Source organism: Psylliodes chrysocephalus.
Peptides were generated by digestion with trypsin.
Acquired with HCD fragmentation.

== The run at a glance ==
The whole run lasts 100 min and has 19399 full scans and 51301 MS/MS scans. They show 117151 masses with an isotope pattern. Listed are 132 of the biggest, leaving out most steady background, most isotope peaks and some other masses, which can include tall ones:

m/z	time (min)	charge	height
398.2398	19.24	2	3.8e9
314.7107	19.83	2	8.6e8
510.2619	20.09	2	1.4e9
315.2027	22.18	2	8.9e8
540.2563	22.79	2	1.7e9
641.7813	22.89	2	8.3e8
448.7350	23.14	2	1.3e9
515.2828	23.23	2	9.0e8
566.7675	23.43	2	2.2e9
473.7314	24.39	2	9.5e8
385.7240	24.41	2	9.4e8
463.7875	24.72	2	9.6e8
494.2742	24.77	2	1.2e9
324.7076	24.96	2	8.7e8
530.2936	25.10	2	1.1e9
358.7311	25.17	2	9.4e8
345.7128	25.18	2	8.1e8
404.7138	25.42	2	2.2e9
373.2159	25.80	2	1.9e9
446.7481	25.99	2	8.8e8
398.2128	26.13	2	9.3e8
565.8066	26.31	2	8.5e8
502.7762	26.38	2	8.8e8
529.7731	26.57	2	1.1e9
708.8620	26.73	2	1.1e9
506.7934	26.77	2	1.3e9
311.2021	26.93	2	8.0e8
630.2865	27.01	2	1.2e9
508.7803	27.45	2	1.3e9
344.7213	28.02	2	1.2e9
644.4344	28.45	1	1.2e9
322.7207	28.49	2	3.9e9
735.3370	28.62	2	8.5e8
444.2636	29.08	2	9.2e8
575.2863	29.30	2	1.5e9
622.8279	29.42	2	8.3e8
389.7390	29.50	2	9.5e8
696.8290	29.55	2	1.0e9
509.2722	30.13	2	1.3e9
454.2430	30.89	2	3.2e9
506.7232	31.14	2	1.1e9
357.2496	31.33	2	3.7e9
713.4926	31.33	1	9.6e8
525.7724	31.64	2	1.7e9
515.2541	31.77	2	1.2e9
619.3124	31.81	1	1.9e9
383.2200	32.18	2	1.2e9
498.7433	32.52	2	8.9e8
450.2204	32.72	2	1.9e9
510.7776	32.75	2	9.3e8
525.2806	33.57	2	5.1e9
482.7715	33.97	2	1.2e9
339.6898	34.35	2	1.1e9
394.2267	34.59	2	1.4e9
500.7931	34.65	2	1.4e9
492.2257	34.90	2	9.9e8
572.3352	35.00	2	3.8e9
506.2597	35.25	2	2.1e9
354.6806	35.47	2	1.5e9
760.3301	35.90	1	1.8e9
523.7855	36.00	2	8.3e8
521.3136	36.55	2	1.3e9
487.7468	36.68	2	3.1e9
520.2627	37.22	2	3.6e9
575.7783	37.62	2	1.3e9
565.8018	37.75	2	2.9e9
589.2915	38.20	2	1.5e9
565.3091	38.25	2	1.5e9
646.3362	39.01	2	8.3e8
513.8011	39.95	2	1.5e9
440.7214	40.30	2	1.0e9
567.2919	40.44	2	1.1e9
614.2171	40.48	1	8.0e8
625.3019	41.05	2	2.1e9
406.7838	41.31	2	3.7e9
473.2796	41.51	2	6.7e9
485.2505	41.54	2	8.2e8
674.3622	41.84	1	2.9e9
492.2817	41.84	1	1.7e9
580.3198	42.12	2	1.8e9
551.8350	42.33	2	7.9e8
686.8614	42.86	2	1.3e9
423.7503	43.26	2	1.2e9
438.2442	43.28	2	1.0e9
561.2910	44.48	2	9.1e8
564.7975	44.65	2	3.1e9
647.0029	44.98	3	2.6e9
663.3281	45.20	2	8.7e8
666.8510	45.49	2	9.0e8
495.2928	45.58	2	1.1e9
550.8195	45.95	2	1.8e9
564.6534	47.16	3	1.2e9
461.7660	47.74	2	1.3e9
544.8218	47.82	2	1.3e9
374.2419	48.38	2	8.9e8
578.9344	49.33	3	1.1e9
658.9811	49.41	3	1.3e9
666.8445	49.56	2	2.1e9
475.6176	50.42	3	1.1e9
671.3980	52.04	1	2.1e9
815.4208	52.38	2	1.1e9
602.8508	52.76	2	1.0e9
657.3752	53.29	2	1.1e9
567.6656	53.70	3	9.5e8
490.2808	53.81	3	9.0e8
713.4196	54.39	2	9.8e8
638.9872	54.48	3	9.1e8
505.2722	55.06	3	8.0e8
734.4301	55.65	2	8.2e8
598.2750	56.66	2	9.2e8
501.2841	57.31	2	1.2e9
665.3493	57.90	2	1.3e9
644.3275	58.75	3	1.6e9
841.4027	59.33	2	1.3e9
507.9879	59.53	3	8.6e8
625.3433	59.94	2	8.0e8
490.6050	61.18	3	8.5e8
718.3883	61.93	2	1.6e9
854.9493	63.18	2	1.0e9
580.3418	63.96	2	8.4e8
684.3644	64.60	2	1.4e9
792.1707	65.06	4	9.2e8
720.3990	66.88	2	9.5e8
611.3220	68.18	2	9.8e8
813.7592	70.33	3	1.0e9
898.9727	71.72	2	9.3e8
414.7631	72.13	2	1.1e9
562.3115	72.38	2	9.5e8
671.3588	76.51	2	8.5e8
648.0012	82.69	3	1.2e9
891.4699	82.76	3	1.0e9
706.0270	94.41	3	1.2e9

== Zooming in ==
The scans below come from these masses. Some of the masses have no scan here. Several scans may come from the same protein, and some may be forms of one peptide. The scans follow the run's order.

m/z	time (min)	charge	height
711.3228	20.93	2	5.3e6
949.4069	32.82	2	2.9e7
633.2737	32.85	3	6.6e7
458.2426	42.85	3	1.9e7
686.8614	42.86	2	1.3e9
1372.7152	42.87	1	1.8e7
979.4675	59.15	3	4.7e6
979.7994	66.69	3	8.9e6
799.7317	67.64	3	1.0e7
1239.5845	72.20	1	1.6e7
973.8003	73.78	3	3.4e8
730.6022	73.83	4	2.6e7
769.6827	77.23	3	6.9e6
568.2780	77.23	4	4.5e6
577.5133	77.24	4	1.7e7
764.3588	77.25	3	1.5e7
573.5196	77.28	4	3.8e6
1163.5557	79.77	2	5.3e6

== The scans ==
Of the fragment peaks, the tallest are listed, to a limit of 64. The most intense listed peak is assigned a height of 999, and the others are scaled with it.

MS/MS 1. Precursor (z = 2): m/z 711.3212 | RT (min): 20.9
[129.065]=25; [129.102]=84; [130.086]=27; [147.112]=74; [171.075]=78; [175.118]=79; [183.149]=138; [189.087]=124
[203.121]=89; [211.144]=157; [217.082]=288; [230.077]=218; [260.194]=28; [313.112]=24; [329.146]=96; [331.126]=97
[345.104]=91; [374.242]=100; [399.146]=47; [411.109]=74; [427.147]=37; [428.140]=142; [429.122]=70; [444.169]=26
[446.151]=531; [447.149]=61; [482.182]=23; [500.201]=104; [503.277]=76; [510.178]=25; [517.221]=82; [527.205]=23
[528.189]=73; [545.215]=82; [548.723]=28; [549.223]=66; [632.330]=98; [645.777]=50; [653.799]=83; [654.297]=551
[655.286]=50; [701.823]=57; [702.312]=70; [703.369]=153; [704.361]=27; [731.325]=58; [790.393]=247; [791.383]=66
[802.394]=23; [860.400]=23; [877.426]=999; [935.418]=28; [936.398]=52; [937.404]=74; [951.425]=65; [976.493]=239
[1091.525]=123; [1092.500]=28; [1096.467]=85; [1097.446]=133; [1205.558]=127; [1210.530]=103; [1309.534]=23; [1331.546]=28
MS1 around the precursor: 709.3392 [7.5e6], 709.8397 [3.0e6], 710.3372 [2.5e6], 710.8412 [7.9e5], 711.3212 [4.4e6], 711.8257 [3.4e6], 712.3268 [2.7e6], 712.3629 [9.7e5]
Assignment: TDNDVSSAEENLK
Probability correct: 99%
Alternative assignments: none in contention
Source protein: Uncharacterized protein (PSYICH_LOCUS2493, A0A9P0CHA6)
Explained peaks: y1-H2O = 129.102, y1-NH3 = 130.086, y1 = 147.112, a2 = 189.087, b2 = 217.082, DN internal = 230.077, y2 = 260.194, b3-H2O = 313.112, NDV internal = 329.146, b3 = 331.126, DND internal = 345.104, y3 = 374.242, b4-H2O = 428.140, b4-NH3 = 429.122, DNDV internal = 444.169, b4 = 446.151, y4 = 503.277, a5 = 517.221, b5-H2O = 527.205, b5-NH3 = 528.189, b5 = 545.215, y5 = 632.330, precursor-H2O^2+ = 702.312, y6 = 703.369, y7 = 790.393, y8-NH3 = 860.400, y8 = 877.426, y9 = 976.493, y10 = 1091.525, y11 = 1205.558

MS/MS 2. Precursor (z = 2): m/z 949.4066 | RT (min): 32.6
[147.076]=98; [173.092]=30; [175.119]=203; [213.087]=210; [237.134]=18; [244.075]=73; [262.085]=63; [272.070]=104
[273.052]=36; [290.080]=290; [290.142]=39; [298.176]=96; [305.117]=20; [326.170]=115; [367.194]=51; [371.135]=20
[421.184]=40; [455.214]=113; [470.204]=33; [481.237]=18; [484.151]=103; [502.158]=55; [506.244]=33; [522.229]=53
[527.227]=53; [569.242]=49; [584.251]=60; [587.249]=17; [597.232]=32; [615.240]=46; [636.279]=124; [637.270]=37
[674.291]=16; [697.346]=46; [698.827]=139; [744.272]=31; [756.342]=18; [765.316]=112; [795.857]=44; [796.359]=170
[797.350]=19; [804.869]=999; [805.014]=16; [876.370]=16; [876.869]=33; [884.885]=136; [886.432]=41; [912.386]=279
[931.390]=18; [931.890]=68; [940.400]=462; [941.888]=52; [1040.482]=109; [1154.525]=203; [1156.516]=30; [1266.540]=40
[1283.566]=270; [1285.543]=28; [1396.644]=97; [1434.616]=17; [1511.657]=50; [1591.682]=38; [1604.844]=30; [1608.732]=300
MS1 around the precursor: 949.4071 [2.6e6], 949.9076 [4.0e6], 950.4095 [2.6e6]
Assignment: EC[+57.0215]PDIENKFENTMDR
Probability correct: 99%
Alternative assignments: none in contention
Source protein: Uncharacterized protein (PSYICH_LOCUS2493, A0A9P0CHA6)
Explained peaks: y1 = 175.119, PD internal = 213.087, a2 = 262.085, b2-H2O = 272.070, b2 = 290.080, y2 = 290.142, PDI internal = 326.170, y3 = 421.184, PDIE internal = 455.214, b4-H2O = 484.151, b4 = 502.158, y4 = 522.229, a5 = 587.249, b5-H2O = 597.232, b5 = 615.240, y5 = 636.279, PDIENK internal = 697.346, y11^2+ = 698.827, y12^2+ = 756.342, y6 = 765.316, y13-H2O^2+ = 795.857, y13-NH3^2+ = 796.359, y13^2+ = 804.869, y14-NH3^2+ = 876.370, y14-NH3^2+ isotope = 876.869, y14^2+ = 884.885, y7 = 912.386, precursor-H2O^2+ = 940.400, y8 = 1040.482, y9 = 1154.525, y10-NH3 = 1266.540, y10 = 1283.566, y11 = 1396.644, y13 = 1608.732

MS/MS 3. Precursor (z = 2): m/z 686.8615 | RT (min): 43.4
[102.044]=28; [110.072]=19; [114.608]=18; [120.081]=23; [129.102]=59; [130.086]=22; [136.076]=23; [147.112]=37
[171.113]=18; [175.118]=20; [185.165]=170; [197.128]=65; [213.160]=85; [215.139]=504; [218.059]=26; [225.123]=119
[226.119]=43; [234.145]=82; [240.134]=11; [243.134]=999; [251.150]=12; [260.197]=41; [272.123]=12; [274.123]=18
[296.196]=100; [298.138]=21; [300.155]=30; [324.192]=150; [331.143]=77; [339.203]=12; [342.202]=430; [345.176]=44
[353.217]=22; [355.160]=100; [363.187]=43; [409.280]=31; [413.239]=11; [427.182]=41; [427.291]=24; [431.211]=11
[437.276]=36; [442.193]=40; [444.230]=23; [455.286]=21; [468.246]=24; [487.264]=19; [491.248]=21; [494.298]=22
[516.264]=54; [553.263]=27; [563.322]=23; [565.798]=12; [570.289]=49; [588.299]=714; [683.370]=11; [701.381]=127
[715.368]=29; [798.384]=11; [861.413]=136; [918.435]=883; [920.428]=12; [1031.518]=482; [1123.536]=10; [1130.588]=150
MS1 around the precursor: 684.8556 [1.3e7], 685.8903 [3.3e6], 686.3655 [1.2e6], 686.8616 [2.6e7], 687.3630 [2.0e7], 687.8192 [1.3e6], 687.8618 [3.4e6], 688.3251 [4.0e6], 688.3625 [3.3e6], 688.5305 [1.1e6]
Assignment: ELVIGC[+57.0215]LPQESK
Probability correct: 99%
Alternative assignments: none in contention
Source protein: Uncharacterized protein (PSYICH_LOCUS2493, A0A9P0CHA6)
Explained peaks: y1-H2O = 129.102, y1-NH3 = 130.086, y1 = 147.112, IG internal = 171.113, LV-CO internal = 185.165, LV internal = 213.160, a2 = 215.139, GC[+57.0215] internal = 218.059, b2-H2O = 225.123, PQ internal = 226.119, y2 = 234.145, b2 = 243.134, C[+57.0215]L internal = 274.123, b3-H2O = 324.192, IGC[+57.0215] internal = 331.143, LPQ internal = 339.203, b3 = 342.202, y3-H2O = 345.176, PQE internal = 355.160, y3 = 363.187, a4 = 427.291, y7^2+ = 431.211, b4-H2O = 437.276, PQES internal = 442.193, IGC[+57.0215]L internal = 444.230, b4 = 455.286, LPQE internal = 468.246, y4 = 491.248, b5-H2O = 494.298, y9^2+ = 516.264, y10^2+ = 565.798, y5-H2O = 570.289, y5 = 588.299, y6-H2O = 683.370, y6 = 701.381, y7 = 861.413, y8 = 918.435, y9 = 1031.518, y10 = 1130.588

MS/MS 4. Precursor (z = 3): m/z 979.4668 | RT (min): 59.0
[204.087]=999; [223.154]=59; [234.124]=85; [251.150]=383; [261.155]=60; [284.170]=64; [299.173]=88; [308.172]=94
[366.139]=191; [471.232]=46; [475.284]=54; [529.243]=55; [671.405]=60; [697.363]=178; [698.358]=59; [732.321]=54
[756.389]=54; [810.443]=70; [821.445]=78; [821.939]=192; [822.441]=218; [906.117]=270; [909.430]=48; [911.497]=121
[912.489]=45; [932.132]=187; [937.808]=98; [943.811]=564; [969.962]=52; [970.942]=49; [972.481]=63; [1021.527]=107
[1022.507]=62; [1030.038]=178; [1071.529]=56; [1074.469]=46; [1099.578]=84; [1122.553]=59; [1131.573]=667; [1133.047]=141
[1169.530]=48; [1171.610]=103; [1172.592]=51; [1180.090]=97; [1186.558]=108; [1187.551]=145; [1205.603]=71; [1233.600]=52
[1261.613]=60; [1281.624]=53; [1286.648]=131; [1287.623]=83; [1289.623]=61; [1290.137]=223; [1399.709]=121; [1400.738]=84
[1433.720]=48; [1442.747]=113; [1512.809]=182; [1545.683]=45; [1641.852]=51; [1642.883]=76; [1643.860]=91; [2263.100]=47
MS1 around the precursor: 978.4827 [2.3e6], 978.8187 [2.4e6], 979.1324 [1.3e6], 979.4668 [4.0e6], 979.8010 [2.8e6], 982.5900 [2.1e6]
Assignment: MN[+876.3223]TTVLLDM[+15.9949]ITLGENIHK at M+1
Probability correct: 90%
Alternative assignments: none in contention
Source protein: Uncharacterized protein (PSYICH_LOCUS2493, A0A9P0CHA6)
Explained peaks: oxonium HexNAc = 204.087, y2 = 284.170, oxonium HexHexNAc = 366.139, b5-H2O = 529.243, y6 = 697.363, b7-NH3 = 756.389, y7 = 810.443, y8 = 911.497, Y0^2+ = 1030.038, Y1^2+ = 1131.573, y10 = 1171.610, y11 = 1286.648, y12 = 1399.709, y13 = 1512.809

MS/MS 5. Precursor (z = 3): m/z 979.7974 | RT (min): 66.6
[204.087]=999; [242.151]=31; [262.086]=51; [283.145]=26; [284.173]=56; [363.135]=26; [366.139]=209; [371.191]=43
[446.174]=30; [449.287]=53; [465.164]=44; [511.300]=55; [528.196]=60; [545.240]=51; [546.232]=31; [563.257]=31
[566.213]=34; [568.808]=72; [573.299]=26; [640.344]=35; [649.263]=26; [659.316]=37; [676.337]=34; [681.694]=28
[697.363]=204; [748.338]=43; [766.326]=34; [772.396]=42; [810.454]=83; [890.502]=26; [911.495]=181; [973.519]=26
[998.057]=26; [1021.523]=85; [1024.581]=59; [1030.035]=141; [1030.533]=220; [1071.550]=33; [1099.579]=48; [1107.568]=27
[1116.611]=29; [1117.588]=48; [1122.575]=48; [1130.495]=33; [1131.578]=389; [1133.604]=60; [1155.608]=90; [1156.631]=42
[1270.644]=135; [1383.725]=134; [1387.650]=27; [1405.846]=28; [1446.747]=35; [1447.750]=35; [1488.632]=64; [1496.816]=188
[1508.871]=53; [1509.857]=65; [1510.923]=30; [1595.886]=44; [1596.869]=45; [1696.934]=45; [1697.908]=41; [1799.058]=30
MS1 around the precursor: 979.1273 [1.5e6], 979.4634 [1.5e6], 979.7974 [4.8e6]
Assignment: M[+15.9949]NTTVLLDMITLGENIHK carrying about 876 Da of N-glycan of unsettled composition, taking the precursor as the M+2 isotope peak
Probability correct: 90%
Alternative assignments: none in contention
Source protein: Uncharacterized protein (PSYICH_LOCUS2493, A0A9P0CHA6)
Explained peaks: oxonium HexNAc = 204.087, b2 = 262.086, y2 = 284.173, b3 = 363.135, oxonium HexHexNAc = 366.139, b4-H2O = 446.174, y4 = 511.300, oxonium Hex2HexNAc = 528.196, b5-H2O = 545.240, b5-NH3 = 546.232, b5 = 563.257, y5 = 640.344, b6-NH3 = 659.316, b6 = 676.337, y6 = 697.363, b7-NH3 = 772.396, y7 = 810.454, y8 = 911.495, y9 = 1024.581, Y0^2+ = 1030.035, Y0^2+ isotope = 1030.533, Y1^2+ = 1131.578, y10 = 1155.608, y11 = 1270.644, y12 = 1383.725, y13 = 1496.816, y14 = 1595.886, y15 = 1696.934

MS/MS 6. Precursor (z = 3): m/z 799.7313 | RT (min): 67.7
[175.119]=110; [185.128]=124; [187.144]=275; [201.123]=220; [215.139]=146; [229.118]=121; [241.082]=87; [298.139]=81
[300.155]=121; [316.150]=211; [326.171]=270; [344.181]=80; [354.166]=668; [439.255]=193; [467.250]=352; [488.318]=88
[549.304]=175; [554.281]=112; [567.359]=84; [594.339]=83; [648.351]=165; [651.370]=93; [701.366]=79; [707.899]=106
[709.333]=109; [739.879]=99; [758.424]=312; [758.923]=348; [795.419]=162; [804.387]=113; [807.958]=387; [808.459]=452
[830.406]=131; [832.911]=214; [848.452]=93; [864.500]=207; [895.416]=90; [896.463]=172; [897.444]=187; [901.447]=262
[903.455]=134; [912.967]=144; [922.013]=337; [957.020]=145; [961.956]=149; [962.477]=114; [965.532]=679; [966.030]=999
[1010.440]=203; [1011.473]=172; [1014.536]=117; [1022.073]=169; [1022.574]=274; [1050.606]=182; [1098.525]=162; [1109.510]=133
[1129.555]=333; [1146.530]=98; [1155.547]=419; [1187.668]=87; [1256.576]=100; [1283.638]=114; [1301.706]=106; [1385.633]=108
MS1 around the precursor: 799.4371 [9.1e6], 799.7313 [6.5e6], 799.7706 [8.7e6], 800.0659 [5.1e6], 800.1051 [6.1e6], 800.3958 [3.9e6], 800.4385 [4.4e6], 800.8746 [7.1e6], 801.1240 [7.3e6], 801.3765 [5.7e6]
Assignment: IAEC[+57.0215]VEAIDIGSDTFC[+57.0215]SLIRK
Probability correct: 75%
Alternative assignments: none in contention
Source protein: Uncharacterized protein (PSYICH_LOCUS2493, A0A9P0CHA6), if the peptide is right
Explained peaks: b2 = 185.128, y6-H2O = 758.424, y15^2+ = 848.452, y16^2+ = 912.967, y17^2+ = 962.477, y19-NH3^2+ = 1098.525, y11 = 1283.638

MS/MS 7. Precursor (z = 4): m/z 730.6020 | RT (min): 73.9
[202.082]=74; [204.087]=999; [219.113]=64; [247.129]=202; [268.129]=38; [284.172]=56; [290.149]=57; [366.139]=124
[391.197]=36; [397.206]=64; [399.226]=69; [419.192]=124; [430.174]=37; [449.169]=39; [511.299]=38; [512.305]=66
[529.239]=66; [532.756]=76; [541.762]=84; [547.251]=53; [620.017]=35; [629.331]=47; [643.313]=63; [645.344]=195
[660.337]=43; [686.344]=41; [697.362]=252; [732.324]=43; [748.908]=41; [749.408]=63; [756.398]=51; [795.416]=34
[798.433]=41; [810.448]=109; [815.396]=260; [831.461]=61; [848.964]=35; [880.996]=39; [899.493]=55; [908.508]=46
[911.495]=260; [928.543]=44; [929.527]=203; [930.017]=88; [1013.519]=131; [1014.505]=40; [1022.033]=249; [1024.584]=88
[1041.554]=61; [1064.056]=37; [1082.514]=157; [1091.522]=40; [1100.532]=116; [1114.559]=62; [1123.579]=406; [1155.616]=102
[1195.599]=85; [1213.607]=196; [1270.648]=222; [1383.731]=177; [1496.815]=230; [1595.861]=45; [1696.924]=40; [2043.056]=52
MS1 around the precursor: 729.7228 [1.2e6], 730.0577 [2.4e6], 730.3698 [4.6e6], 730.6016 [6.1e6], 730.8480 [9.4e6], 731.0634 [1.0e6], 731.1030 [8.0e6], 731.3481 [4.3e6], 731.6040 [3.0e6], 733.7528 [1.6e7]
Assignment: MN[+876.3223]TTVLLDMITLGENIHK
Probability correct: 90%
Alternative assignments: none in contention
Source protein: Uncharacterized protein (PSYICH_LOCUS2493, A0A9P0CHA6)
Explained peaks: oxonium HexNAc = 204.087, y2 = 284.172, oxonium HexHexNAc = 366.139, b4-H2O = 430.174, y4 = 511.299, b5-H2O = 529.239, b5 = 547.251, b6-NH3 = 643.313, b6 = 660.337, y6 = 697.362, y13^2+ = 748.908, y13^2+ isotope = 749.408, b7-NH3 = 756.398, y7 = 810.448, y15^2+ = 848.964, y16^2+ = 899.493, y8 = 911.495, Y0^2+ = 1022.033, y9 = 1024.584, b10-H2O = 1114.559, Y1^2+ = 1123.579, y10 = 1155.616, y11 = 1270.648, y12 = 1383.731, y13 = 1496.815, y15 = 1696.924, Y0 = 2043.056

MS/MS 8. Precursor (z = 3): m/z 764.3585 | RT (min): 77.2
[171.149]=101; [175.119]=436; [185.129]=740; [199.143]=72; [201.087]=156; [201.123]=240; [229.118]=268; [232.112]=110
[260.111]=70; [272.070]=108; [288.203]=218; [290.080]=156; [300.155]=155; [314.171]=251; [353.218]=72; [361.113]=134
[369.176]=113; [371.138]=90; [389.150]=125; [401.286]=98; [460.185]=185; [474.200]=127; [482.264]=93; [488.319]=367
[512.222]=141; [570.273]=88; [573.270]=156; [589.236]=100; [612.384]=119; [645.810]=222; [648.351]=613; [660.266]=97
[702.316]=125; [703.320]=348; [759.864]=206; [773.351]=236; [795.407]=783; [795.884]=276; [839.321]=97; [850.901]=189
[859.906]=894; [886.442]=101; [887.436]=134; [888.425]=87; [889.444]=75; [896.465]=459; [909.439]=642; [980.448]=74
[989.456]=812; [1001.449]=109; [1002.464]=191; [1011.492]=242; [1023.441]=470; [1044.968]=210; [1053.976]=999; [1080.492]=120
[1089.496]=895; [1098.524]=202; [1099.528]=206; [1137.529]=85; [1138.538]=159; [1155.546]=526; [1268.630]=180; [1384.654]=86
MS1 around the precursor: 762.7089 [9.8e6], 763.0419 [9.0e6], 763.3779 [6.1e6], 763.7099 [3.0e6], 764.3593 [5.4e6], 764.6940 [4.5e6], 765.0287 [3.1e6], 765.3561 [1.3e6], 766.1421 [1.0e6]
Assignment: IAEC[+57.0215]VEAIDIGSDTFC[+57.0215]SLIR + a sodium ion in place of a proton (+21.982 Da) (site open)
Probability correct: 90%
Alternative assignments: none in contention
Source protein: Uncharacterized protein (PSYICH_LOCUS2493, A0A9P0CHA6)
Explained peaks: y1 = 175.119, b2 = 185.129, AE internal = 201.087, SL internal = 201.123, VE internal = 229.118, EC[+57.0215]-H2O internal = 272.070, y2 = 288.203, EC[+57.0215] internal = 290.080, VEA internal = 300.155, b3 = 314.171, EC[+57.0215]V-H2O internal = 371.138, EC[+57.0215]V internal = 389.150, y3 = 401.286, AEC[+57.0215]V internal = 460.185, b4 = 474.200, y4 = 488.319, b5 = 573.270, y5 = 648.351, b6 = 702.316, y12^2+ = 703.320, y13^2+ = 759.864, b7 = 773.351, y15-H2O^2+ = 850.901, y15^2+ = 859.906, b8 = 886.442, y7 = 896.465, y16^2+ = 909.439, y17-H2O^2+ = 980.448, y17^2+ = 989.456, y8 = 1011.492, b9 = 1023.441, y18-H2O^2+ = 1044.968, y18^2+ = 1053.976, y19-H2O^2+ = 1080.492, y19^2+ = 1089.496, y9 = 1098.524, y9 isotope = 1099.528, y10-H2O = 1137.529, y10 = 1155.546, y11 = 1268.630

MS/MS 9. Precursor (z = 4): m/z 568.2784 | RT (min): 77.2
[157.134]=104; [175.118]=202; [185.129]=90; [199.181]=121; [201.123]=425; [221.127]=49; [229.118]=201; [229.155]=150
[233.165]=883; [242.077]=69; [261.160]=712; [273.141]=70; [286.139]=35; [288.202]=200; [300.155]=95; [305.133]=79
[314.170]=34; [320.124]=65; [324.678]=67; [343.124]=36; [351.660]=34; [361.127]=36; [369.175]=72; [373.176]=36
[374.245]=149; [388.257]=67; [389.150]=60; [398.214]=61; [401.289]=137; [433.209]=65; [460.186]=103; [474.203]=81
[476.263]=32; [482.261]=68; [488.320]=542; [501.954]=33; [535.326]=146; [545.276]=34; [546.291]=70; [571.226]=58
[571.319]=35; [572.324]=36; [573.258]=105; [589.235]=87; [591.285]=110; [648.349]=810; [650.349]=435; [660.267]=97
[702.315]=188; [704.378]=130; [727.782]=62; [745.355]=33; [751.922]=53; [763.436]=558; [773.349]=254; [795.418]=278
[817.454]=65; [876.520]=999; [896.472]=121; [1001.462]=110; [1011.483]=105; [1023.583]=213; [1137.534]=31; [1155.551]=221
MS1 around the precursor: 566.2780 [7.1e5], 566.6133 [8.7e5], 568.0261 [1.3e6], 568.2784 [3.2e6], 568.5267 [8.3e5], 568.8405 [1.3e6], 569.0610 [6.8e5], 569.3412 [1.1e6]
Assignment: IAEC[+57.0215]VEAIDIGSDTFC[+57.0215]SLIR at M+1
Probability correct: 99%
Alternative assignments: none in contention
Source protein: Uncharacterized protein (PSYICH_LOCUS2493, A0A9P0CHA6)
Explained peaks: a2 = 157.134, y1 = 175.118, b2 = 185.129, DIG internal = 286.139, y2 = 288.202, VEA internal = 300.155, b3 = 314.170, y5^2+ = 324.678, EC[+57.0215]V internal = 389.150, y6^2+ = 398.214, y3 = 401.289, AEC[+57.0215]V internal = 460.186, b4 = 474.203, y4 = 488.320, y5 = 648.349, b6 = 702.315, a7 = 745.355, b7 = 773.349, y6 = 795.418, y7 = 896.472, b9 = 1001.462, y8 = 1011.483, y10-H2O = 1137.534, y10 = 1155.551

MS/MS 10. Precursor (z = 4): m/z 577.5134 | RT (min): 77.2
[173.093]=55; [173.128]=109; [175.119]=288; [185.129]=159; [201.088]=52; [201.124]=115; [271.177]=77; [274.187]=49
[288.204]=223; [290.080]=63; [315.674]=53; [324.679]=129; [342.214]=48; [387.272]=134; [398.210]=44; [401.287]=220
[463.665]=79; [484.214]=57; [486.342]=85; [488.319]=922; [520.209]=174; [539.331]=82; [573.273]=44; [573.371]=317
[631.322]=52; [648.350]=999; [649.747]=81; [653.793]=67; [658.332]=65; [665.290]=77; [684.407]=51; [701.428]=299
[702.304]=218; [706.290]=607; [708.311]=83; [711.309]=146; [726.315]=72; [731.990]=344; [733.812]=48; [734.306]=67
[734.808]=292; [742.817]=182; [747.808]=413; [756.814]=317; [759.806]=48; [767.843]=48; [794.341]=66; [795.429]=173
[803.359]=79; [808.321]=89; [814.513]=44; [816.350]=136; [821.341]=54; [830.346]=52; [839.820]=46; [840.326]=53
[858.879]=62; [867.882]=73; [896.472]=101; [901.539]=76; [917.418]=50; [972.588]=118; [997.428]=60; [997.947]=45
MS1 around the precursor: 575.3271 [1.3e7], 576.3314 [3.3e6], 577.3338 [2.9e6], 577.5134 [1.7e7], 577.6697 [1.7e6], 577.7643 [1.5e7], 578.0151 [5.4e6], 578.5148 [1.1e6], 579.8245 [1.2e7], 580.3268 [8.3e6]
Against scan 8, this peptide measures about 15.97 Da heavier. Shared peaks include scan 8's b5, b6, y1, y2, y3, y4, y5 and y7. Shifted by that mass, divided by the ion's charge: that scan's y12^2+ to 711.309, y13^2+ to 767.843, y15^2+ to 867.882, y16^2+ to 917.418, y17^2+ to 997.428.
Assignment: IAEC[+57.0215]VEAIDIGSDTFC[+57.0215]SLIR plus a calcium ion in place of two protons (+37.947 Da), site not determined
Probability correct: 90%
Alternative assignments: none in contention
Source protein: Uncharacterized protein (PSYICH_LOCUS2493, A0A9P0CHA6)
Explained peaks: AE-CO internal = 173.093, SL-CO internal = 173.128, y1 = 175.119, b2 = 185.129, AE internal = 201.088, SL internal = 201.124, y2-NH3 = 271.177, y2 = 288.204, EC[+57.0215] internal = 290.080, y5-H2O^2+ = 315.674, y5^2+ = 324.679, y6^2+ = 398.210, y3 = 401.287, y4 = 488.319, b5 = 573.273, y5-NH3 = 631.322, y5 = 648.350, b6 = 702.304, y12^2+ = 711.309, y13^2+ = 767.843, y6 = 795.429, y14^2+ = 803.359, y15-H2O^2+ = 858.879, y15^2+ = 867.882, y7 = 896.472, y16^2+ = 917.418, y17^2+ = 997.428

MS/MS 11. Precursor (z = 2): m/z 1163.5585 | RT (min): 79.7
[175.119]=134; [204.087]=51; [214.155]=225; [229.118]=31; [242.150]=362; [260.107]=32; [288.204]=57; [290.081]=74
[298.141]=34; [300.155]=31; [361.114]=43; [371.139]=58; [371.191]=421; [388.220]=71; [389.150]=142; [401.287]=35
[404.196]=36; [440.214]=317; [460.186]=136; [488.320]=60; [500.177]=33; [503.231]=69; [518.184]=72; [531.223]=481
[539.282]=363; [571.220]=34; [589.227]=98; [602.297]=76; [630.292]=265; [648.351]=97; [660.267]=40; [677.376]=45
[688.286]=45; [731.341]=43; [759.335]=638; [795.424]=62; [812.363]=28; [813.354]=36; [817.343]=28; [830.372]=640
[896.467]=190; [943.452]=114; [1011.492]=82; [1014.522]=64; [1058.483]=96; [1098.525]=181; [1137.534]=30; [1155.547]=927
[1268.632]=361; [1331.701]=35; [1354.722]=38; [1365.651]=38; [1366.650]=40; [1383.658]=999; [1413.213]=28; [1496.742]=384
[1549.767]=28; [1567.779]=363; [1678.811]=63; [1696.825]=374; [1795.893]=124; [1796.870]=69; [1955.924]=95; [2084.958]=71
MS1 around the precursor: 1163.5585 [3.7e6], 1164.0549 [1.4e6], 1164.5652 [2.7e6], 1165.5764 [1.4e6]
Against scan 10, the neutral mass is about 19.08 Da heavier. The peaks in common include scan 10's y1, y2, y3, y4, y5, y6 and y7.
Assignment: [+57.0215]-IAEC[+57.0215]VEAIDIGSDTFC[+57.0215]SLIR
Probability correct: 75%
Alternative assignments: none in contention
Source protein: Uncharacterized protein (PSYICH_LOCUS2493, A0A9P0CHA6), if the peptide is right
Explained peaks: y1 = 175.119, a2 = 214.155, VE internal = 229.118, b2 = 242.150, C[+57.0215]V internal = 260.107, y2 = 288.204, EC[+57.0215] internal = 290.081, VEA internal = 300.155, EC[+57.0215]V-H2O internal = 371.139, b3 = 371.191, EC[+57.0215]V internal = 389.150, y3 = 401.287, AEC[+57.0215]V internal = 460.186, y4 = 488.320, a4 = 503.231, b4 = 531.223, a5 = 602.297, b5 = 630.292, y5 = 648.351, a6 = 731.341, b6 = 759.335, y6 = 795.424, b7-H2O = 812.363, b7 = 830.372, y7 = 896.467, b8 = 943.452, y8 = 1011.492, b9 = 1058.483, y9 = 1098.525, y10-H2O = 1137.534, y10 = 1155.547, y11 = 1268.632, y12-H2O = 1365.651, y12-H2O isotope = 1366.650, y12 = 1383.658, y13 = 1496.742, y14-H2O = 1549.767, y14 = 1567.779, y15-H2O = 1678.811, y15 = 1696.825, y16 = 1795.893, y17 = 1955.924, y18 = 2084.958

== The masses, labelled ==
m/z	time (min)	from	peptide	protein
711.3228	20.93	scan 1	TDNDVSSAEENLK	Uncharacterized protein (A0A9P0CHA6)
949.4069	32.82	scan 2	EC[+57.0215]PDIENKFENTMDR	Uncharacterized protein (A0A9P0CHA6)
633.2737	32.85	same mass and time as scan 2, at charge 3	EC[+57.0215]PDIENKFENTMDR	Uncharacterized protein (A0A9P0CHA6)
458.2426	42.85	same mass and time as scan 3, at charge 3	ELVIGC[+57.0215]LPQESK	Uncharacterized protein (A0A9P0CHA6)
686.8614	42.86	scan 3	ELVIGC[+57.0215]LPQESK	Uncharacterized protein (A0A9P0CHA6)
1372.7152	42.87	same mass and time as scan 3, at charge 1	ELVIGC[+57.0215]LPQESK	Uncharacterized protein (A0A9P0CHA6)
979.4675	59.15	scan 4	MN[+876.3223]TTVLLDM[+15.9949]ITLGENIHK at M+1	Uncharacterized protein (A0A9P0CHA6)
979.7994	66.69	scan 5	M[+15.9949]NTTVLLDMITLGENIHK, glycosylated (about 876 Da of glycan, composition uncertain), taking the precursor as the M+2 isotope peak	Uncharacterized protein (A0A9P0CHA6)
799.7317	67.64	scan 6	IAEC[+57.0215]VEAIDIGSDTFC[+57.0215]SLIRK (uncertain)	Uncharacterized protein (A0A9P0CHA6), if the peptide is right
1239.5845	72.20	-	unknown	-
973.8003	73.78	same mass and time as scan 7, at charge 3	MN[+876.3223]TTVLLDMITLGENIHK	Uncharacterized protein (A0A9P0CHA6)
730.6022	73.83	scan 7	MN[+876.3223]TTVLLDMITLGENIHK	Uncharacterized protein (A0A9P0CHA6)
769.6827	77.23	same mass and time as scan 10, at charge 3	IAEC[+57.0215]VEAIDIGSDTFC[+57.0215]SLIR + a calcium ion in place of two protons (+37.947 Da) (site open)	Uncharacterized protein (A0A9P0CHA6)
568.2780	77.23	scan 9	IAEC[+57.0215]VEAIDIGSDTFC[+57.0215]SLIR at M+1	Uncharacterized protein (A0A9P0CHA6)
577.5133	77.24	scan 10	IAEC[+57.0215]VEAIDIGSDTFC[+57.0215]SLIR + a calcium ion in place of two protons (+37.947 Da) (site open)	Uncharacterized protein (A0A9P0CHA6)
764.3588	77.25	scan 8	IAEC[+57.0215]VEAIDIGSDTFC[+57.0215]SLIR with a sodium ion in place of a proton (+21.982 Da) (unlocalised)	Uncharacterized protein (A0A9P0CHA6)
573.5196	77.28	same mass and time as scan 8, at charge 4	IAEC[+57.0215]VEAIDIGSDTFC[+57.0215]SLIR with a sodium ion in place of a proton (+21.982 Da); the site is not settled	Uncharacterized protein (A0A9P0CHA6)
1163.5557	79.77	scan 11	[+57.0215]-IAEC[+57.0215]VEAIDIGSDTFC[+57.0215]SLIR (uncertain)	Uncharacterized protein (A0A9P0CHA6), if the peptide is right

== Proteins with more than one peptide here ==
- Scans 1, 2, 3, 4, 5, 7, 8, 9 and 10: 5 peptides of Uncharacterized protein (PSYICH_LOCUS2493, A0A9P0CHA6). These scans cover residues 20-32, 42-94 and 106-117 of its 227 residues. Scans 6 and 11 may belong here too.